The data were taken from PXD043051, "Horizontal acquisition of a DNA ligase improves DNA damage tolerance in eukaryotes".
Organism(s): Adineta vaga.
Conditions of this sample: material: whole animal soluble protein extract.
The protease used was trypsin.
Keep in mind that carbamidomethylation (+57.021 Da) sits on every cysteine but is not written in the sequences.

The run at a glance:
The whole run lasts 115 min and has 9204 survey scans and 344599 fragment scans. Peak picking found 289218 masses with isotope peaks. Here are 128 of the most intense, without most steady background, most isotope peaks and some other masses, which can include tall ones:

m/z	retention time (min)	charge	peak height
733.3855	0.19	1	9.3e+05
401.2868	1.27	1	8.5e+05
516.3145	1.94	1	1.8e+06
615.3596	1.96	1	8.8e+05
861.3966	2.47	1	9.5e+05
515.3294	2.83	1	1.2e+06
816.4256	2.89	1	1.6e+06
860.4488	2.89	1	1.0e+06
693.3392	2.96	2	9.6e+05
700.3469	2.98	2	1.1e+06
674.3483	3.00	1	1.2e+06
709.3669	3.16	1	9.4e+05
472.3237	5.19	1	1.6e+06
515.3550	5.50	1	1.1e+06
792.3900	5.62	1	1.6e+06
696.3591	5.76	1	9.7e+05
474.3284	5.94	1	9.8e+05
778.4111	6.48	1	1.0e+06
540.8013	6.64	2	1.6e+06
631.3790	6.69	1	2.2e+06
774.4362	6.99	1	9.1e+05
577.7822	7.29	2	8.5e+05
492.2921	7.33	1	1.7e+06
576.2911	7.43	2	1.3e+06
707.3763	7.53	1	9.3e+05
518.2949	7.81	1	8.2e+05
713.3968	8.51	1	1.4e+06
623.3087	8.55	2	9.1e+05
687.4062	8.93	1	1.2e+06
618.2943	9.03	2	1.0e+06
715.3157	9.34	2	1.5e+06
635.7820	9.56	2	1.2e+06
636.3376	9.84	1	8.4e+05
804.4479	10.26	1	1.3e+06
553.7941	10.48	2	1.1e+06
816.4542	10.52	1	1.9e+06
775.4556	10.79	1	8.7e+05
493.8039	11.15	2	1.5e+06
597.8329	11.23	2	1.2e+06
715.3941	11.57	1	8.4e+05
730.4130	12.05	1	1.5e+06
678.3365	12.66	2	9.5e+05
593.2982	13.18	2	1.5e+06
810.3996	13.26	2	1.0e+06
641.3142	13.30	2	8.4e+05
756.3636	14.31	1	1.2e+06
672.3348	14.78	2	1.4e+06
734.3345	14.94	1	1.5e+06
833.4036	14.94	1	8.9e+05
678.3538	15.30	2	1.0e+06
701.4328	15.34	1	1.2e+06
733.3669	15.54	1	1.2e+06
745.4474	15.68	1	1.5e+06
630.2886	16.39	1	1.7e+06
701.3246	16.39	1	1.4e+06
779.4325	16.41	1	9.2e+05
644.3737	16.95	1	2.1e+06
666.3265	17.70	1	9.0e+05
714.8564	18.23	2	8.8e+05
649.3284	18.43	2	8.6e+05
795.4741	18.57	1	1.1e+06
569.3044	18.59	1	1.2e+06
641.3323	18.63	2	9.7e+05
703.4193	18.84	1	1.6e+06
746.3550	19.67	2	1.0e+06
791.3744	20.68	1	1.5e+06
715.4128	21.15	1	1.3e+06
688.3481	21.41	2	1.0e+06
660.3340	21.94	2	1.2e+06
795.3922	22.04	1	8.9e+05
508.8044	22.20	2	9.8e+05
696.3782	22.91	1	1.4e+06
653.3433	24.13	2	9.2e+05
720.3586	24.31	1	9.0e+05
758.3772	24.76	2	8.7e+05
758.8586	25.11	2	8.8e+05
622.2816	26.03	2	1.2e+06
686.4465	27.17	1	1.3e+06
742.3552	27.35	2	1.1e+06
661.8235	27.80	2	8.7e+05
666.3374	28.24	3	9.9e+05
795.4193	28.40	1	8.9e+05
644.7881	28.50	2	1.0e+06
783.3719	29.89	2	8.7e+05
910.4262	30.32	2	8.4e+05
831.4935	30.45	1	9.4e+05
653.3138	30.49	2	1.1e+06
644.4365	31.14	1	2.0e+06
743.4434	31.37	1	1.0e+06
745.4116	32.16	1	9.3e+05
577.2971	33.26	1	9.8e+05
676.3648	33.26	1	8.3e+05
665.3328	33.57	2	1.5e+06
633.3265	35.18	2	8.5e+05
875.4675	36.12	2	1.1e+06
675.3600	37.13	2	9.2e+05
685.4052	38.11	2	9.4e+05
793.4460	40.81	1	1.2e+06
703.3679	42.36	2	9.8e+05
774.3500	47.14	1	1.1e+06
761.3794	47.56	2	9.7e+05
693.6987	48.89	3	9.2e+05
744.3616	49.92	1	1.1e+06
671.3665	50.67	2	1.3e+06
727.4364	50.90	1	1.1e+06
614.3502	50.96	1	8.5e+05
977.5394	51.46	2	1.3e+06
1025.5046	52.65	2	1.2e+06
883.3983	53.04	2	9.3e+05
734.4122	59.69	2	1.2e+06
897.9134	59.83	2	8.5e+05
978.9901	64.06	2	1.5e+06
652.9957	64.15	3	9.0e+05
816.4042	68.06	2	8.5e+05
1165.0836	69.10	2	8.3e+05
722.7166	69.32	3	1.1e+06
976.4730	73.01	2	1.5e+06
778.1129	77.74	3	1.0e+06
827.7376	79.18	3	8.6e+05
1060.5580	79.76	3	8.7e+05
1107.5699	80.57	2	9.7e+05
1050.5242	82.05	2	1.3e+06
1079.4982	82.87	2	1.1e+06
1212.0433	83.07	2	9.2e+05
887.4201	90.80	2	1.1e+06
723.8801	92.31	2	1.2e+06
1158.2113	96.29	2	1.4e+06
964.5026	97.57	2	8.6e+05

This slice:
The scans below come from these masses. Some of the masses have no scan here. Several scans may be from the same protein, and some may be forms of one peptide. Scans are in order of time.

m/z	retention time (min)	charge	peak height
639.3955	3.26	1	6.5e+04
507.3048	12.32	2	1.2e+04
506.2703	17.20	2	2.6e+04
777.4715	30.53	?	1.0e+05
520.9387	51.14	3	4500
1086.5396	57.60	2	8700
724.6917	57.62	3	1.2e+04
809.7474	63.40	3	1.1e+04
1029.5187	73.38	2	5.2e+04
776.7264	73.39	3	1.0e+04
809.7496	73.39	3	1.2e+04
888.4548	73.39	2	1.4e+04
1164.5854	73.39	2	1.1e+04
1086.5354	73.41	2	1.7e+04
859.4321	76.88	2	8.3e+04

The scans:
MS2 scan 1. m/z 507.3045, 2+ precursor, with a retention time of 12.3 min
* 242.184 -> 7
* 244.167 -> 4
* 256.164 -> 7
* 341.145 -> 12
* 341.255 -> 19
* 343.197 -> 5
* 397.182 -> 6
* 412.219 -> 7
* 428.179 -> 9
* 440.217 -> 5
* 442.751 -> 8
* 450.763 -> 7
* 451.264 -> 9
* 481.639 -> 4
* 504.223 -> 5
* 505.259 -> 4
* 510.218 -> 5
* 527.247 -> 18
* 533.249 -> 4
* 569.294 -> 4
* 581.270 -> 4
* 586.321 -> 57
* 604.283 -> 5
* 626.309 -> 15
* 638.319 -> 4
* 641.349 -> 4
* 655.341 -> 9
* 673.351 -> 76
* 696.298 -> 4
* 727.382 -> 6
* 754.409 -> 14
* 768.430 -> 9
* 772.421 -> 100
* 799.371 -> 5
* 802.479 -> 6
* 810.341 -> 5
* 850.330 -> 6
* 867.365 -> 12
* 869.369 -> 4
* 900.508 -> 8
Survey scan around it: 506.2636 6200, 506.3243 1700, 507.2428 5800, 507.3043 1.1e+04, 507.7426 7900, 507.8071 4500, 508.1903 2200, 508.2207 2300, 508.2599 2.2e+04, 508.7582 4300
Suggested sequence: LKVSPENVK - confident
Ions assigned: 242.184 (b2) | 341.145 (internal PEN) | 341.255 (b3) | 343.197 (y3-NH3) | 428.179 (internal SPEN) | 440.217 (internal PENV) | 450.763 (y8^2) | 569.294 (y5-NH3) | 586.321 (y5) | 655.341 (y6-H2O) | 673.351 (y6) | 754.409 (y7-H2O) | 768.430 (b7) | 772.421 (y7) | 900.508 (y8)

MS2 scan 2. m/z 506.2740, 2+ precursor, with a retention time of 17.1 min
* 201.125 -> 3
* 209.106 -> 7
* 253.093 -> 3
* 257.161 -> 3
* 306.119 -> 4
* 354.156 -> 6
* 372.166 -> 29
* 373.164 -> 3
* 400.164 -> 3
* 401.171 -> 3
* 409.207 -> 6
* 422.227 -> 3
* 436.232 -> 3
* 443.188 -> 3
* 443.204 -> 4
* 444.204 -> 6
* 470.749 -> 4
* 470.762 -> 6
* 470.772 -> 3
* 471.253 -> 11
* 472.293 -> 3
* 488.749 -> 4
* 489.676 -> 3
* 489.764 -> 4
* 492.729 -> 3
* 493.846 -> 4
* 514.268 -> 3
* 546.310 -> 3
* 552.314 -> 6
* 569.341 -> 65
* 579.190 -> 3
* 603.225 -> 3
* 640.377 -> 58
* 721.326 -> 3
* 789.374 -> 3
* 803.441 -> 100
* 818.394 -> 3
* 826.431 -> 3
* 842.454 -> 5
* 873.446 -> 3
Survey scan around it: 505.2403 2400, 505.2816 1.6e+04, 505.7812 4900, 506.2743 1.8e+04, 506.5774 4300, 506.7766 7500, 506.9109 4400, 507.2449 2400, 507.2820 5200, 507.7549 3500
Suggested sequence: AHYAPSIPR - confident
Ions assigned: 201.125 (internal SI) | 209.106 (b2) | 354.156 (b3-H2O) | 372.166 (b3) | 443.204 (b4) | 470.749 (y8^2) | 552.314 (y5-NH3) | 569.341 (y5) | 640.377 (y6) | 803.441 (y7)

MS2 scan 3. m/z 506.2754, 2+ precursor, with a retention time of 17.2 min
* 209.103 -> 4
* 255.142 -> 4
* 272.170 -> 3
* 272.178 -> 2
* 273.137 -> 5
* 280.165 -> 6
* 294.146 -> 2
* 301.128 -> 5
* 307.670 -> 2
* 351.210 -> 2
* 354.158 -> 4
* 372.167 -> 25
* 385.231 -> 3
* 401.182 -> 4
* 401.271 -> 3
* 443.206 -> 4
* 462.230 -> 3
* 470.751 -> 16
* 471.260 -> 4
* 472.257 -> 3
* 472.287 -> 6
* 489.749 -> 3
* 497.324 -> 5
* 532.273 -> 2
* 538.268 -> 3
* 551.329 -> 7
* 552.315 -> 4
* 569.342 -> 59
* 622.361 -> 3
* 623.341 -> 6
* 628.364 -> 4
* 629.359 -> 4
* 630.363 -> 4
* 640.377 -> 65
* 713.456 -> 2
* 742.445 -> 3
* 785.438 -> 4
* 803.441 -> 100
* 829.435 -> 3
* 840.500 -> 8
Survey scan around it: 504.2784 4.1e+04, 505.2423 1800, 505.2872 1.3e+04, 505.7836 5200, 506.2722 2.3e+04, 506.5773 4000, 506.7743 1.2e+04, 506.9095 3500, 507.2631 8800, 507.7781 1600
The same precursor as scan 2 and at about the same time. Shared peaks include that scan's b2, b3, b4, y5, y6, y7 and y8^2.
Suggested sequence: AHYAPSIPR - confident
Ions assigned: 209.103 (b2) | 255.142 (y2-NH3) | 272.170 (y2) | 301.128 (internal HY) | 354.158 (b3-H2O) | 372.167 (b3) | 443.206 (b4) | 470.751 (y8^2) | 472.287 (y4) | 551.329 (y5-H2O) | 552.315 (y5-NH3) | 569.342 (y5) | 622.361 (y6-H2O) | 623.341 (y6-NH3) | 640.377 (y6) | 785.438 (y7-H2O) | 803.441 (y7)

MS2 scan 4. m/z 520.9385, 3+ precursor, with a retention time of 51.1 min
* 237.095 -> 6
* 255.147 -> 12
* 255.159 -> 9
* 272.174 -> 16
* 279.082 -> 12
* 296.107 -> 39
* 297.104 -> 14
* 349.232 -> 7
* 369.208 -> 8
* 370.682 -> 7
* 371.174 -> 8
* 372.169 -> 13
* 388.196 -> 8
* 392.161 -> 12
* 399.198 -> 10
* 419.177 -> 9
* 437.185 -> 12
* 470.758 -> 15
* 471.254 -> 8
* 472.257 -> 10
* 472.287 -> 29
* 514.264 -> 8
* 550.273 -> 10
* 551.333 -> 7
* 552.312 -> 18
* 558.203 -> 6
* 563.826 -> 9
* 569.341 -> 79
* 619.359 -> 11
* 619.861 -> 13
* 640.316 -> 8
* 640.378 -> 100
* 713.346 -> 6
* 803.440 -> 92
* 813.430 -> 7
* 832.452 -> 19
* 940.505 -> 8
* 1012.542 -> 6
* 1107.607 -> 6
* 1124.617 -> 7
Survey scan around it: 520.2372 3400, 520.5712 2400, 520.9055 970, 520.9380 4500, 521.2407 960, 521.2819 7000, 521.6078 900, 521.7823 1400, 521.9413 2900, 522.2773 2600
Against scan 3, the neutral mass is about 549.26 Da heavier. Recurring here: scan 3's y2, y4, y5, y6, y7 and y8^2.
Suggested sequence: CYILAHYAPSIPR - confident
Ions assigned: 255.147 (y2-NH3) | 272.174 (y2) | 296.107 (a2) | 370.682 (b6-H2O^2) | 372.169 (internal AHY) | 419.177 (b3-H2O) | 437.185 (b3) | 470.758 (y8^2) | 472.287 (y4) | 550.273 (b4) | 551.333 (y5-H2O) | 552.312 (y5-NH3) | 569.341 (y5) | 619.359 (y11^2) | 619.861 (y11^2 iso1) | 640.378 (y6) | 803.440 (y7) | 940.505 (y8) | 1107.607 (y10-NH3) | 1124.617 (y10)

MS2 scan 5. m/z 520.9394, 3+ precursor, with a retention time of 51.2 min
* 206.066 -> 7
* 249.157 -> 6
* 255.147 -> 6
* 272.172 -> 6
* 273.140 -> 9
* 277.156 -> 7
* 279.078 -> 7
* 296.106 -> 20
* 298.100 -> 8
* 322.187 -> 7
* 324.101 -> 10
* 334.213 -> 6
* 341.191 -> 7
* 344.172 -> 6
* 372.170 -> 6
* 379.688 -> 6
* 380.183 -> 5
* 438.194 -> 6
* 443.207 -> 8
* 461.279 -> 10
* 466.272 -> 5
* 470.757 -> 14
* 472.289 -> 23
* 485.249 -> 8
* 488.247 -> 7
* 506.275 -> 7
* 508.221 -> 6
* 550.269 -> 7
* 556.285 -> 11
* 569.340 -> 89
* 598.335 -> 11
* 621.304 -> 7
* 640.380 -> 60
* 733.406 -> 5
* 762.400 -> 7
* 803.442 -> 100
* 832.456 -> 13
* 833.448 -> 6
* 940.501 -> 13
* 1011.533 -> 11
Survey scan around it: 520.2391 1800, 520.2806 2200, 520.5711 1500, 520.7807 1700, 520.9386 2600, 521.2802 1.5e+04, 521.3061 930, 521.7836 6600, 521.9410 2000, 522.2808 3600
Same precursor as scan 4 and at about the same time. Recurring here: scan 4's b4, y2, y4, y5, y6, y7, y8 and y8^2.
Suggested sequence: CYILAHYAPSIPR - confident
Ions assigned: 255.147 (y2-NH3) | 272.172 (y2) | 277.156 (internal YI) | 296.106 (a2) | 322.187 (internal LAH) | 324.101 (b2) | 372.170 (internal AHY) | 379.688 (b6^2) | 443.207 (internal AHYA) | 461.279 (internal YILA) | 470.757 (y8^2) | 472.289 (y4) | 485.249 (internal LAHY) | 506.275 (y9^2) | 550.269 (b4) | 569.340 (y5) | 621.304 (b5) | 640.380 (y6) | 803.442 (y7) | 940.501 (y8) | 1011.533 (y9)

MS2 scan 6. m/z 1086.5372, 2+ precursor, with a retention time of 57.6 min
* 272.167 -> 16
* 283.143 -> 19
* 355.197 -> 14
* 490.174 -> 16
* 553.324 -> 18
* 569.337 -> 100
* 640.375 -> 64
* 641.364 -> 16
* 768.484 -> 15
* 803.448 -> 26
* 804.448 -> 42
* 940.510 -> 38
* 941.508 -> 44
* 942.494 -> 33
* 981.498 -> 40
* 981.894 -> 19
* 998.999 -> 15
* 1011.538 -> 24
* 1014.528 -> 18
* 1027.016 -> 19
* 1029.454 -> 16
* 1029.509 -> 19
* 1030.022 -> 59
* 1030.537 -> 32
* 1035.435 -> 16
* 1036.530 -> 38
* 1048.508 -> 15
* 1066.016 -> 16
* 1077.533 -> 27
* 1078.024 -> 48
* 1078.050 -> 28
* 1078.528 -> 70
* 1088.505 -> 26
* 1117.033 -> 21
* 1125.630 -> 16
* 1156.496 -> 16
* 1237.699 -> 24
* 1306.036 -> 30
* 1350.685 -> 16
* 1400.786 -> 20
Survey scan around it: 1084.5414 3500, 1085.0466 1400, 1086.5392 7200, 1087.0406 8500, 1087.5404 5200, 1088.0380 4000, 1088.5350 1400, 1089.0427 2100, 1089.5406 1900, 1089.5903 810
Compared with scan 5, this peptide measures about 611.26 Da heavier. Recurring here: that scan's y2, y5, y6, y7, y8 and y9.
Suggested sequence: NPANTNCYILAHYAPSIPR - confident
Ions assigned: 272.167 (y2) | 283.143 (b3) | 490.174 (internal NTNC) | 569.337 (y5) | 640.375 (y6) | 803.448 (y7) | 940.510 (y8) | 941.508 (y8 iso1) | 1011.538 (y9) | 1029.509 (y18^2) | 1077.533 (precursor-H2O^2) | 1078.024 (precursor-NH3^2) | 1078.528 (precursor-NH3^2 iso1) | 1237.699 (y11) | 1400.786 (y12)

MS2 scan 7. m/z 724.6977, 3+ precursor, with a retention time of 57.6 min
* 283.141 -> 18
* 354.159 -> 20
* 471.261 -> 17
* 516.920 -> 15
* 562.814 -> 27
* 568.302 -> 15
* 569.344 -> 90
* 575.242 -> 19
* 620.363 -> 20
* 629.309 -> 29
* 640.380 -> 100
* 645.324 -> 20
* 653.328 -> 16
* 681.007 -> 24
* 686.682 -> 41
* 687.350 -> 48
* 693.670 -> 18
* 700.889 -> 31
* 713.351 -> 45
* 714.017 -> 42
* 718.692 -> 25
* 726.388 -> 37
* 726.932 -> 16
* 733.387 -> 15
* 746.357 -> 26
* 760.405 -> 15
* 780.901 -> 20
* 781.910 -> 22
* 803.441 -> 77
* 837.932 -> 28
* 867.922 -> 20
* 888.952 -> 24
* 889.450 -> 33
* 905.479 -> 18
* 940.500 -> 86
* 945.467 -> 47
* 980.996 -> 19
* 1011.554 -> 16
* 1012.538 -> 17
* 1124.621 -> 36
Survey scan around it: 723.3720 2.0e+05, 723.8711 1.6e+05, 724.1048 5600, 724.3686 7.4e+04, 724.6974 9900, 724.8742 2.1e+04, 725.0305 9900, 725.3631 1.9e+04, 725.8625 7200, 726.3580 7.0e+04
The same neutral mass as scan 6, at another charge and at about the same time. The peaks in common include that scan's b3, y5, y6, y7, y8 and y9.
Suggested sequence: NPANTNCYILAHYAPSIPR - confident
Ions assigned: 283.141 (b3) | 562.814 (y10^2) | 569.344 (y5) | 640.380 (y6) | 686.682 (y18^3) | 700.889 (y12^2) | 718.692 (precursor-H2O^3) | 780.901 (y13^2) | 803.441 (y7) | 837.932 (y14^2) | 940.500 (y8) | 945.467 (y16^2) | 980.996 (y17^2) | 1011.554 (y9) | 1124.621 (y10)

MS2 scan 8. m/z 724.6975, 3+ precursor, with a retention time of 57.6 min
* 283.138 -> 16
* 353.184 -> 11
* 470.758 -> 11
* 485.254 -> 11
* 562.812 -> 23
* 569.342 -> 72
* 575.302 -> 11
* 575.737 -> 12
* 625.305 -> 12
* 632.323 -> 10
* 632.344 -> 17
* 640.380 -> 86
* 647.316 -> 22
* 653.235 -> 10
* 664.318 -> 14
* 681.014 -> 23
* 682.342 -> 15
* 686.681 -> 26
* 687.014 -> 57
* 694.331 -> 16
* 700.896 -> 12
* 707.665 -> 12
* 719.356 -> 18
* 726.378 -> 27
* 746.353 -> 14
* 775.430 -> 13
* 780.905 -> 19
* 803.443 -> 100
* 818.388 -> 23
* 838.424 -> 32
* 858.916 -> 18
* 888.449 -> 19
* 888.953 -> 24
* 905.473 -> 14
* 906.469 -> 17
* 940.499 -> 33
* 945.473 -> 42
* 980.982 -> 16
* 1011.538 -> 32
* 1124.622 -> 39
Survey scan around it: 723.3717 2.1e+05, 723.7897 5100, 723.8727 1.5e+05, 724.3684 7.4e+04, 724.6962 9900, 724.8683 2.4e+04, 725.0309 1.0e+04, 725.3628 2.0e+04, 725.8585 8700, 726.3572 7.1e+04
The same precursor as scan 7 and at about the same time. Shared peaks include that scan's y9, y10, y10^2, y12^2, y13^2, y16^2, y17^2 and y18^3.
Suggested sequence: NPANTNCYILAHYAPSIPR - confident
Ions assigned: 283.138 (b3) | 470.758 (y8^2) | 485.254 (internal LAHY) | 562.812 (y10^2) | 569.342 (y5) | 640.380 (y6) | 686.681 (y18^3) | 687.014 (y18^3 iso1) | 700.896 (y12^2) | 780.905 (y13^2) | 803.443 (y7) | 888.449 (y15^2) | 888.953 (y15^2 iso1) | 940.499 (y8) | 945.473 (y16^2) | 980.982 (y17^2) | 1011.538 (y9) | 1124.622 (y10)

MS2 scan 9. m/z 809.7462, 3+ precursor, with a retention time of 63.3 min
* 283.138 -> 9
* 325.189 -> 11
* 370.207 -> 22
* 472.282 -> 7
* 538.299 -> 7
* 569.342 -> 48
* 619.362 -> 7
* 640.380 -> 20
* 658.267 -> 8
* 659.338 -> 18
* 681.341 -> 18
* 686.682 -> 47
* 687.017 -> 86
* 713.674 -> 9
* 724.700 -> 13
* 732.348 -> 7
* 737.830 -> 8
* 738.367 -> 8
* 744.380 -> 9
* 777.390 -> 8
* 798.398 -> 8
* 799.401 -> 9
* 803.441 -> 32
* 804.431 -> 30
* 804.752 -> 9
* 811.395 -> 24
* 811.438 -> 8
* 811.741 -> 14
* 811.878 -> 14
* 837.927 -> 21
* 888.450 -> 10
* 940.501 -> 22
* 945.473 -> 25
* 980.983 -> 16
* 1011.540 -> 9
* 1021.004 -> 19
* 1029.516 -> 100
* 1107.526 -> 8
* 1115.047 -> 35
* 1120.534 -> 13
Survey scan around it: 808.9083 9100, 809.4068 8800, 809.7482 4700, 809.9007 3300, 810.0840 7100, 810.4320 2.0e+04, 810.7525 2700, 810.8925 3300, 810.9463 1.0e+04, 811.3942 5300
Compared with scan 7, the neutral mass is about 255.15 Da heavier. Shared peaks include scan 7's y5, y6, y7, y8, y9, y14^2, y16^2 and y17^2. Moved by the same mass: that scan's b3 to 538.299 (b6 here).
Suggested sequence: VVGNPANTNCYILAHYAPSIPR - confident
Ions assigned: 283.138 (internal NPA) | 370.207 (b4) | 538.299 (b6) | 569.342 (y5) | 619.362 (y11^2) | 640.380 (y6) | 658.267 (internal PANTNC) | 803.441 (y7) | 837.927 (y14^2) | 888.450 (y15^2) | 940.501 (y8) | 945.473 (y16^2) | 980.983 (y17^2) | 1011.540 (y9) | 1021.004 (y18-NH3^2) | 1029.516 (y18^2) | 1115.047 (y20^2)

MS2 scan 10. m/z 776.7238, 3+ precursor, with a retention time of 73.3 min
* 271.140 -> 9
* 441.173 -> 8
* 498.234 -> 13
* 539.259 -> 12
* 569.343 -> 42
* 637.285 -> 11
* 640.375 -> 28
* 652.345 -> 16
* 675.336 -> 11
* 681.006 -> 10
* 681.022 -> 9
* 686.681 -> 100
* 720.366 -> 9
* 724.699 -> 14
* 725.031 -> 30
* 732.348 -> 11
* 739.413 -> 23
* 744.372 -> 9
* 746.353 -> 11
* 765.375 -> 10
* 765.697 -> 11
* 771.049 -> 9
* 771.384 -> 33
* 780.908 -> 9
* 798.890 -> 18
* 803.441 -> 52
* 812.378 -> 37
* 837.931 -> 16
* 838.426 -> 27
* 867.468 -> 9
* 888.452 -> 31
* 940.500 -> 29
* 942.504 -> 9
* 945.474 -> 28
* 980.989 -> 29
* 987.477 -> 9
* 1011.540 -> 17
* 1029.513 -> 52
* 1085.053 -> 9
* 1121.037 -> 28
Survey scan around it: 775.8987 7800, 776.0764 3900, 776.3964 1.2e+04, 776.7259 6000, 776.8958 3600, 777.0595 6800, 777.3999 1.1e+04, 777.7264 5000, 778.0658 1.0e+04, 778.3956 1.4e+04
Against scan 9, the neutral mass is about 99.07 Da lighter. The peaks in common include scan 9's y7, y8, y9, y14^2, y15^2, y16^2, y17^2 and y18^2. Moved by the same mass: that scan's b4 to 271.140 (b3 here).
Suggested sequence: VGNPANTNCYILAHYAPSIPR - confident
Ions assigned: 271.140 (b3) | 498.234 (internal PANTN) | 569.343 (y5) | 640.375 (y6) | 686.681 (y18^3) | 724.699 (y19^3) | 725.031 (y19^3 iso1) | 771.049 (precursor-NH3^3) | 780.908 (y13^2) | 803.441 (y7) | 837.931 (y14^2) | 838.426 (y14^2 iso1) | 888.452 (y15^2) | 940.500 (y8) | 945.474 (y16^2) | 980.989 (y17^2) | 1011.540 (y9) | 1029.513 (y18^2)

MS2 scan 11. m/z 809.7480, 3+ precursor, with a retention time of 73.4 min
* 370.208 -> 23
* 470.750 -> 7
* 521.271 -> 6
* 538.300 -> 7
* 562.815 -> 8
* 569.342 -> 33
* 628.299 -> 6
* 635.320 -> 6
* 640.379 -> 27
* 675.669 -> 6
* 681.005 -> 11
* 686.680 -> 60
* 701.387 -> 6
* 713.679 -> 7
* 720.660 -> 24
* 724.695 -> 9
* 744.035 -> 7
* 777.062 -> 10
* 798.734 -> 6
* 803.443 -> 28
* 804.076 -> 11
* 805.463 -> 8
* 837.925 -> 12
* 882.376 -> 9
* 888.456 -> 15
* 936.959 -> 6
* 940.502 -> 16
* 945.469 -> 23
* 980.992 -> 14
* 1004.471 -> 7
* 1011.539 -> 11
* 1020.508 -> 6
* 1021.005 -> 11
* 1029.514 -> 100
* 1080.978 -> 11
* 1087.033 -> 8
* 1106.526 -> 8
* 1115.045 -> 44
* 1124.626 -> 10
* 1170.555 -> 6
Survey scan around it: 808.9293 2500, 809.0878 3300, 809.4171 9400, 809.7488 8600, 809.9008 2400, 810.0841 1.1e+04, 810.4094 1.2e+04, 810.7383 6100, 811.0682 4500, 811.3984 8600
The same precursor as scan 9, but 10 min later. The peaks in common include scan 9's y8, y9, y14^2, y15^2, y16^2, y17^2, y18^2 and y20^2.
Suggested sequence: VVGNPANTNCYILAHYAPSIPR - confident
Ions assigned: 370.208 (b4) | 470.750 (y8^2) | 521.271 (b6-NH3) | 538.300 (b6) | 562.815 (y10^2) | 569.342 (y5) | 635.320 (b7-NH3) | 640.379 (y6) | 724.695 (y19^3) | 803.443 (y7) | 804.076 (precursor-NH3^3) | 837.925 (y14^2) | 888.456 (y15^2) | 936.959 (y16-NH3^2) | 940.502 (y8) | 945.469 (y16^2) | 980.992 (y17^2) | 1011.539 (y9) | 1020.508 (y18-H2O^2) | 1021.005 (y18-NH3^2) | 1029.514 (y18^2) | 1106.526 (y20-NH3^2) | 1115.045 (y20^2) | 1124.626 (y10)

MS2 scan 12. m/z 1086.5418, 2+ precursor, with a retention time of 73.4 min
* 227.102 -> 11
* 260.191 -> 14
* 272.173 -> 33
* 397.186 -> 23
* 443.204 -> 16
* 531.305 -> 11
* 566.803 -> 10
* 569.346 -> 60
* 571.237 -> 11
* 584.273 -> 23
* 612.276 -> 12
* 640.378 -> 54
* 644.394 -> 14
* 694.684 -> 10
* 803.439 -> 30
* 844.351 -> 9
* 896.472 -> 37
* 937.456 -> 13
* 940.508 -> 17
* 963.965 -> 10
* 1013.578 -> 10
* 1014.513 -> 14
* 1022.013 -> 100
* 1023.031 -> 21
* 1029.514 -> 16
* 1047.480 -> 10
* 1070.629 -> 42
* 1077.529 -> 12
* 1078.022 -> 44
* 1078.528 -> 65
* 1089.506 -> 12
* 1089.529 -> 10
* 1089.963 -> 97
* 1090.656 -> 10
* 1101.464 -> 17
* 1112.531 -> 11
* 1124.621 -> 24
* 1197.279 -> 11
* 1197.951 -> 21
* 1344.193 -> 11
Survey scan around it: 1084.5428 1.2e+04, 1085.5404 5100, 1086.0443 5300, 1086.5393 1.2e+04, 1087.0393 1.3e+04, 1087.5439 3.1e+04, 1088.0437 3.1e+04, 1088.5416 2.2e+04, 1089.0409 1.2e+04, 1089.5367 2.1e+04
The same neutral mass as scan 8, at another charge, but 16 min later. Recurring here: that scan's y5, y6, y7, y8 and y10.
Suggested sequence: NPANTNCYILAHYAPSIPR - confident
Ions assigned: 272.173 (y2) | 397.186 (b4) | 443.204 (internal AHYA) | 569.346 (y5) | 612.276 (b6) | 640.378 (y6) | 803.439 (y7) | 940.508 (y8) | 1029.514 (y18^2) | 1077.529 (precursor-H2O^2) | 1078.022 (precursor-NH3^2) | 1078.528 (precursor-NH3^2 iso1) | 1124.621 (y10)

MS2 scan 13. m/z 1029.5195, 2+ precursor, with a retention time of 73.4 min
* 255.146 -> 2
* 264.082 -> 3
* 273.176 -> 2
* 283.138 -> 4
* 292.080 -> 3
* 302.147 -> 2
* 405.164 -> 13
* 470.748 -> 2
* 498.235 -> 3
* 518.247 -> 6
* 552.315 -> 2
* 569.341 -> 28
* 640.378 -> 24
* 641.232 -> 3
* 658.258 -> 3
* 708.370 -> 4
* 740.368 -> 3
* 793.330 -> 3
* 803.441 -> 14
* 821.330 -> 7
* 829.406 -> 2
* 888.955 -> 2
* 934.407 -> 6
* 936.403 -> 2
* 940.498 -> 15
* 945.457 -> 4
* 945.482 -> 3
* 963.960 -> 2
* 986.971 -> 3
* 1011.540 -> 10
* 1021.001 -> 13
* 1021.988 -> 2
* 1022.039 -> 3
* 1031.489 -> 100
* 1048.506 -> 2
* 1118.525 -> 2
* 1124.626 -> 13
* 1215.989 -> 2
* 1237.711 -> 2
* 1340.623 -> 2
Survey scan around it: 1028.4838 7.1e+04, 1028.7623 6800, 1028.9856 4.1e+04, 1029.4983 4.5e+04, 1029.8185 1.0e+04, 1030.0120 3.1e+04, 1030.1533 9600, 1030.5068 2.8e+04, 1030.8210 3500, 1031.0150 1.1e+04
Compared with scan 6, the neutral mass is about 114.04 Da lighter. The peaks in common include that scan's y5, y6, y7, y8, y9 and y11.
Suggested sequence: PANTNCYILAHYAPSIPR - confident
Ions assigned: 255.146 (a3) | 283.138 (b3) | 498.235 (b5) | 552.315 (y5-NH3) | 569.341 (y5) | 640.378 (y6) | 641.232 (b6-NH3) | 658.258 (b6) | 793.330 (a7) | 803.441 (y7) | 821.330 (b7) | 829.406 (y14-NH3^2) | 934.407 (b8) | 940.498 (y8) | 945.482 (y16^2) | 1011.540 (y9) | 1021.001 (precursor-NH3^2) | 1118.525 (b10) | 1124.626 (y10) | 1237.711 (y11)

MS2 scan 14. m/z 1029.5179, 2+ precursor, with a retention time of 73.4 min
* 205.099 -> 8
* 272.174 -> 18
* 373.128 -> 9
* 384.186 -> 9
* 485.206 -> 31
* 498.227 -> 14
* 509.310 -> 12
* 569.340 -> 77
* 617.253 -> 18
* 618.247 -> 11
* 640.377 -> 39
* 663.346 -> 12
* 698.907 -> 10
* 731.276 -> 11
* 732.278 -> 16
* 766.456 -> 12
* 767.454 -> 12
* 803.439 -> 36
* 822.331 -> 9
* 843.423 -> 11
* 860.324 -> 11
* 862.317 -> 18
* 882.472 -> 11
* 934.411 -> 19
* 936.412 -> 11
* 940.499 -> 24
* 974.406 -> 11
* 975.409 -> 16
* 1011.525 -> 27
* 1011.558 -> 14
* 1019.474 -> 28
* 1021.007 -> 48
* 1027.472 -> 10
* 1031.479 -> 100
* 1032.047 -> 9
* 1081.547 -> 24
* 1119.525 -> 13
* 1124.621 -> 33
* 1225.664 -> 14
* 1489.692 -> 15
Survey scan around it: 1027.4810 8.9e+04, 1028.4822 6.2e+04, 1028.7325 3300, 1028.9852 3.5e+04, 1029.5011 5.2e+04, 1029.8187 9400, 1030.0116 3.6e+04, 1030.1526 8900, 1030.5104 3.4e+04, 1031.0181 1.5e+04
Same precursor as scan 13 and at about the same time. The peaks in common include scan 13's b5, b8, y5, y6, y7, y8, y9 and y10.
Suggested sequence: PANTNCYILAHYAPSIPR - confident
Ions assigned: 272.174 (y2) | 384.186 (b4) | 498.227 (b5) | 569.340 (y5) | 640.377 (y6) | 803.439 (y7) | 934.411 (b8) | 940.499 (y8) | 1011.525 (y9) | 1021.007 (precursor-NH3^2) | 1124.621 (y10) | 1489.692 (b13)

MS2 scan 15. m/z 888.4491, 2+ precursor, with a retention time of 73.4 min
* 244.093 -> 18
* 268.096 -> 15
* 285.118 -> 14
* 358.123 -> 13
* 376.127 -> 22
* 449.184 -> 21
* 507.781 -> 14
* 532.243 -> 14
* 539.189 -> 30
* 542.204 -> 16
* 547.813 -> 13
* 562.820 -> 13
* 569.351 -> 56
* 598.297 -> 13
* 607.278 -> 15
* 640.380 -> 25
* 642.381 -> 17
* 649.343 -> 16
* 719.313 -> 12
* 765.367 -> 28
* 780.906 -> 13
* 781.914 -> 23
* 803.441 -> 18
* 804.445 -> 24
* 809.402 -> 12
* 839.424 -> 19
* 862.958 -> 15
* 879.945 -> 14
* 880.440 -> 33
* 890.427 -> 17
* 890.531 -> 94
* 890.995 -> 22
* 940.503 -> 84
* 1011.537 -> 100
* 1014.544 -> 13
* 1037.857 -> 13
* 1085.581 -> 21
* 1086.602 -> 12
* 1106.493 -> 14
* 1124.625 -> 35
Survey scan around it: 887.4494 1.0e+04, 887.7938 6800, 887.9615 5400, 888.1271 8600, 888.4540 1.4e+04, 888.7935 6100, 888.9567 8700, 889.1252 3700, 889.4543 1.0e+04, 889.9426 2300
Compared with scan 5, the neutral mass is about 215.09 Da heavier. Shared peaks include that scan's y5, y6, y7, y8 and y9. Moved by the same mass: scan 5's b2 to 539.189 (b4 here), b4 to 765.367 (b6 here).
Suggested sequence: TNCYILAHYAPSIPR - confident
Ions assigned: 358.123 (b3-H2O) | 376.127 (b3) | 539.189 (b4) | 562.820 (y10^2) | 569.351 (y5) | 640.380 (y6) | 765.367 (b6) | 780.906 (y13^2) | 803.441 (y7) | 879.945 (precursor-NH3^2) | 940.503 (y8) | 1011.537 (y9) | 1124.625 (y10)

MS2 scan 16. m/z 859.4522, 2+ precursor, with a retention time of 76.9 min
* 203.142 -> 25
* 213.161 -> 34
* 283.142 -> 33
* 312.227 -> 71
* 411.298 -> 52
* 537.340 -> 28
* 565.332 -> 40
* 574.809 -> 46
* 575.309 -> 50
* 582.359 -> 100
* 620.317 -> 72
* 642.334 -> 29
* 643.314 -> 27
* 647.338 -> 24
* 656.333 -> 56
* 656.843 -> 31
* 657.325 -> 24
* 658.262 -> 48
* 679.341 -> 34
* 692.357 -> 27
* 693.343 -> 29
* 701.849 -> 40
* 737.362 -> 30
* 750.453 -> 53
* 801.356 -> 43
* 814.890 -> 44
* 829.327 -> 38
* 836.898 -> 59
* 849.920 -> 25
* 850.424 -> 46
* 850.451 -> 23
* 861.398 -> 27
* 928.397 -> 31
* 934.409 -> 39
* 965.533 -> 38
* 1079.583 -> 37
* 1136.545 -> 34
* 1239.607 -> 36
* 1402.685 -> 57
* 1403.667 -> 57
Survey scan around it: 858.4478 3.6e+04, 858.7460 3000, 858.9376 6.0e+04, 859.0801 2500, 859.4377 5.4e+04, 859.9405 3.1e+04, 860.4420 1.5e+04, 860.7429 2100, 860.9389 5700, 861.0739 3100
Suggested sequence: VLVVGNPANTNCYILA - confident
Ions assigned: 203.142 (y2) | 213.161 (b2) | 283.142 (internal NPA) | 312.227 (b3) | 411.298 (b4) | 565.332 (b6-NH3) | 582.359 (b6) | 658.262 (internal PANTNC) | 750.453 (b8) | 850.451 (precursor-H2O^2) | 965.533 (b10) | 1079.583 (b11) | 1136.545 (y10) | 1239.607 (b12) | 1402.685 (b13)

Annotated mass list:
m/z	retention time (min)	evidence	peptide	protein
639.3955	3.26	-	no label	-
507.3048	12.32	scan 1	LKVSPENVK	Malate dehydrogenase (A0A814JJV1)
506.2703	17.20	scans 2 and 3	AHYAPSIPR	Malate dehydrogenase (A0A814JJV1)
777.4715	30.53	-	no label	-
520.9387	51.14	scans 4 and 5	CYILAHYAPSIPR	Malate dehydrogenase (A0A814JJV1)
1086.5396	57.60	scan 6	NPANTNCYILAHYAPSIPR	Malate dehydrogenase (A0A814JJV1)
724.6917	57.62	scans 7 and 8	NPANTNCYILAHYAPSIPR	Malate dehydrogenase (A0A814JJV1)
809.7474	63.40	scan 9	VVGNPANTNCYILAHYAPSIPR	Malate dehydrogenase (A0A814JJV1)
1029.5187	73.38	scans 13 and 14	PANTNCYILAHYAPSIPR	Malate dehydrogenase (A0A814JJV1)
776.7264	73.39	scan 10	VGNPANTNCYILAHYAPSIPR	Malate dehydrogenase (A0A814JJV1)
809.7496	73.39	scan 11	VVGNPANTNCYILAHYAPSIPR	Malate dehydrogenase (A0A814JJV1)
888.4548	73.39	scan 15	TNCYILAHYAPSIPR	Malate dehydrogenase (A0A814JJV1)
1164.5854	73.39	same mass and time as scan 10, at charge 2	VGNPANTNCYILAHYAPSIPR	Malate dehydrogenase (A0A814JJV1)
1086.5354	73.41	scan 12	NPANTNCYILAHYAPSIPR	Malate dehydrogenase (A0A814JJV1)
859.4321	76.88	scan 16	VLVVGNPANTNCYILA	Malate dehydrogenase (A0A814JJV1)

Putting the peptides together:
- Scans 1, 2, 3, 4, 5, 6, 7, 8, 9, 10, 11, 12, 13, 14, 15 and 16: 9 peptides of Malate dehydrogenase (EDS130_LOCUS16806, A0A814JJV1, Adineta ricciae). These scans cover residues 131-154 and 176-184 of its 338 residues.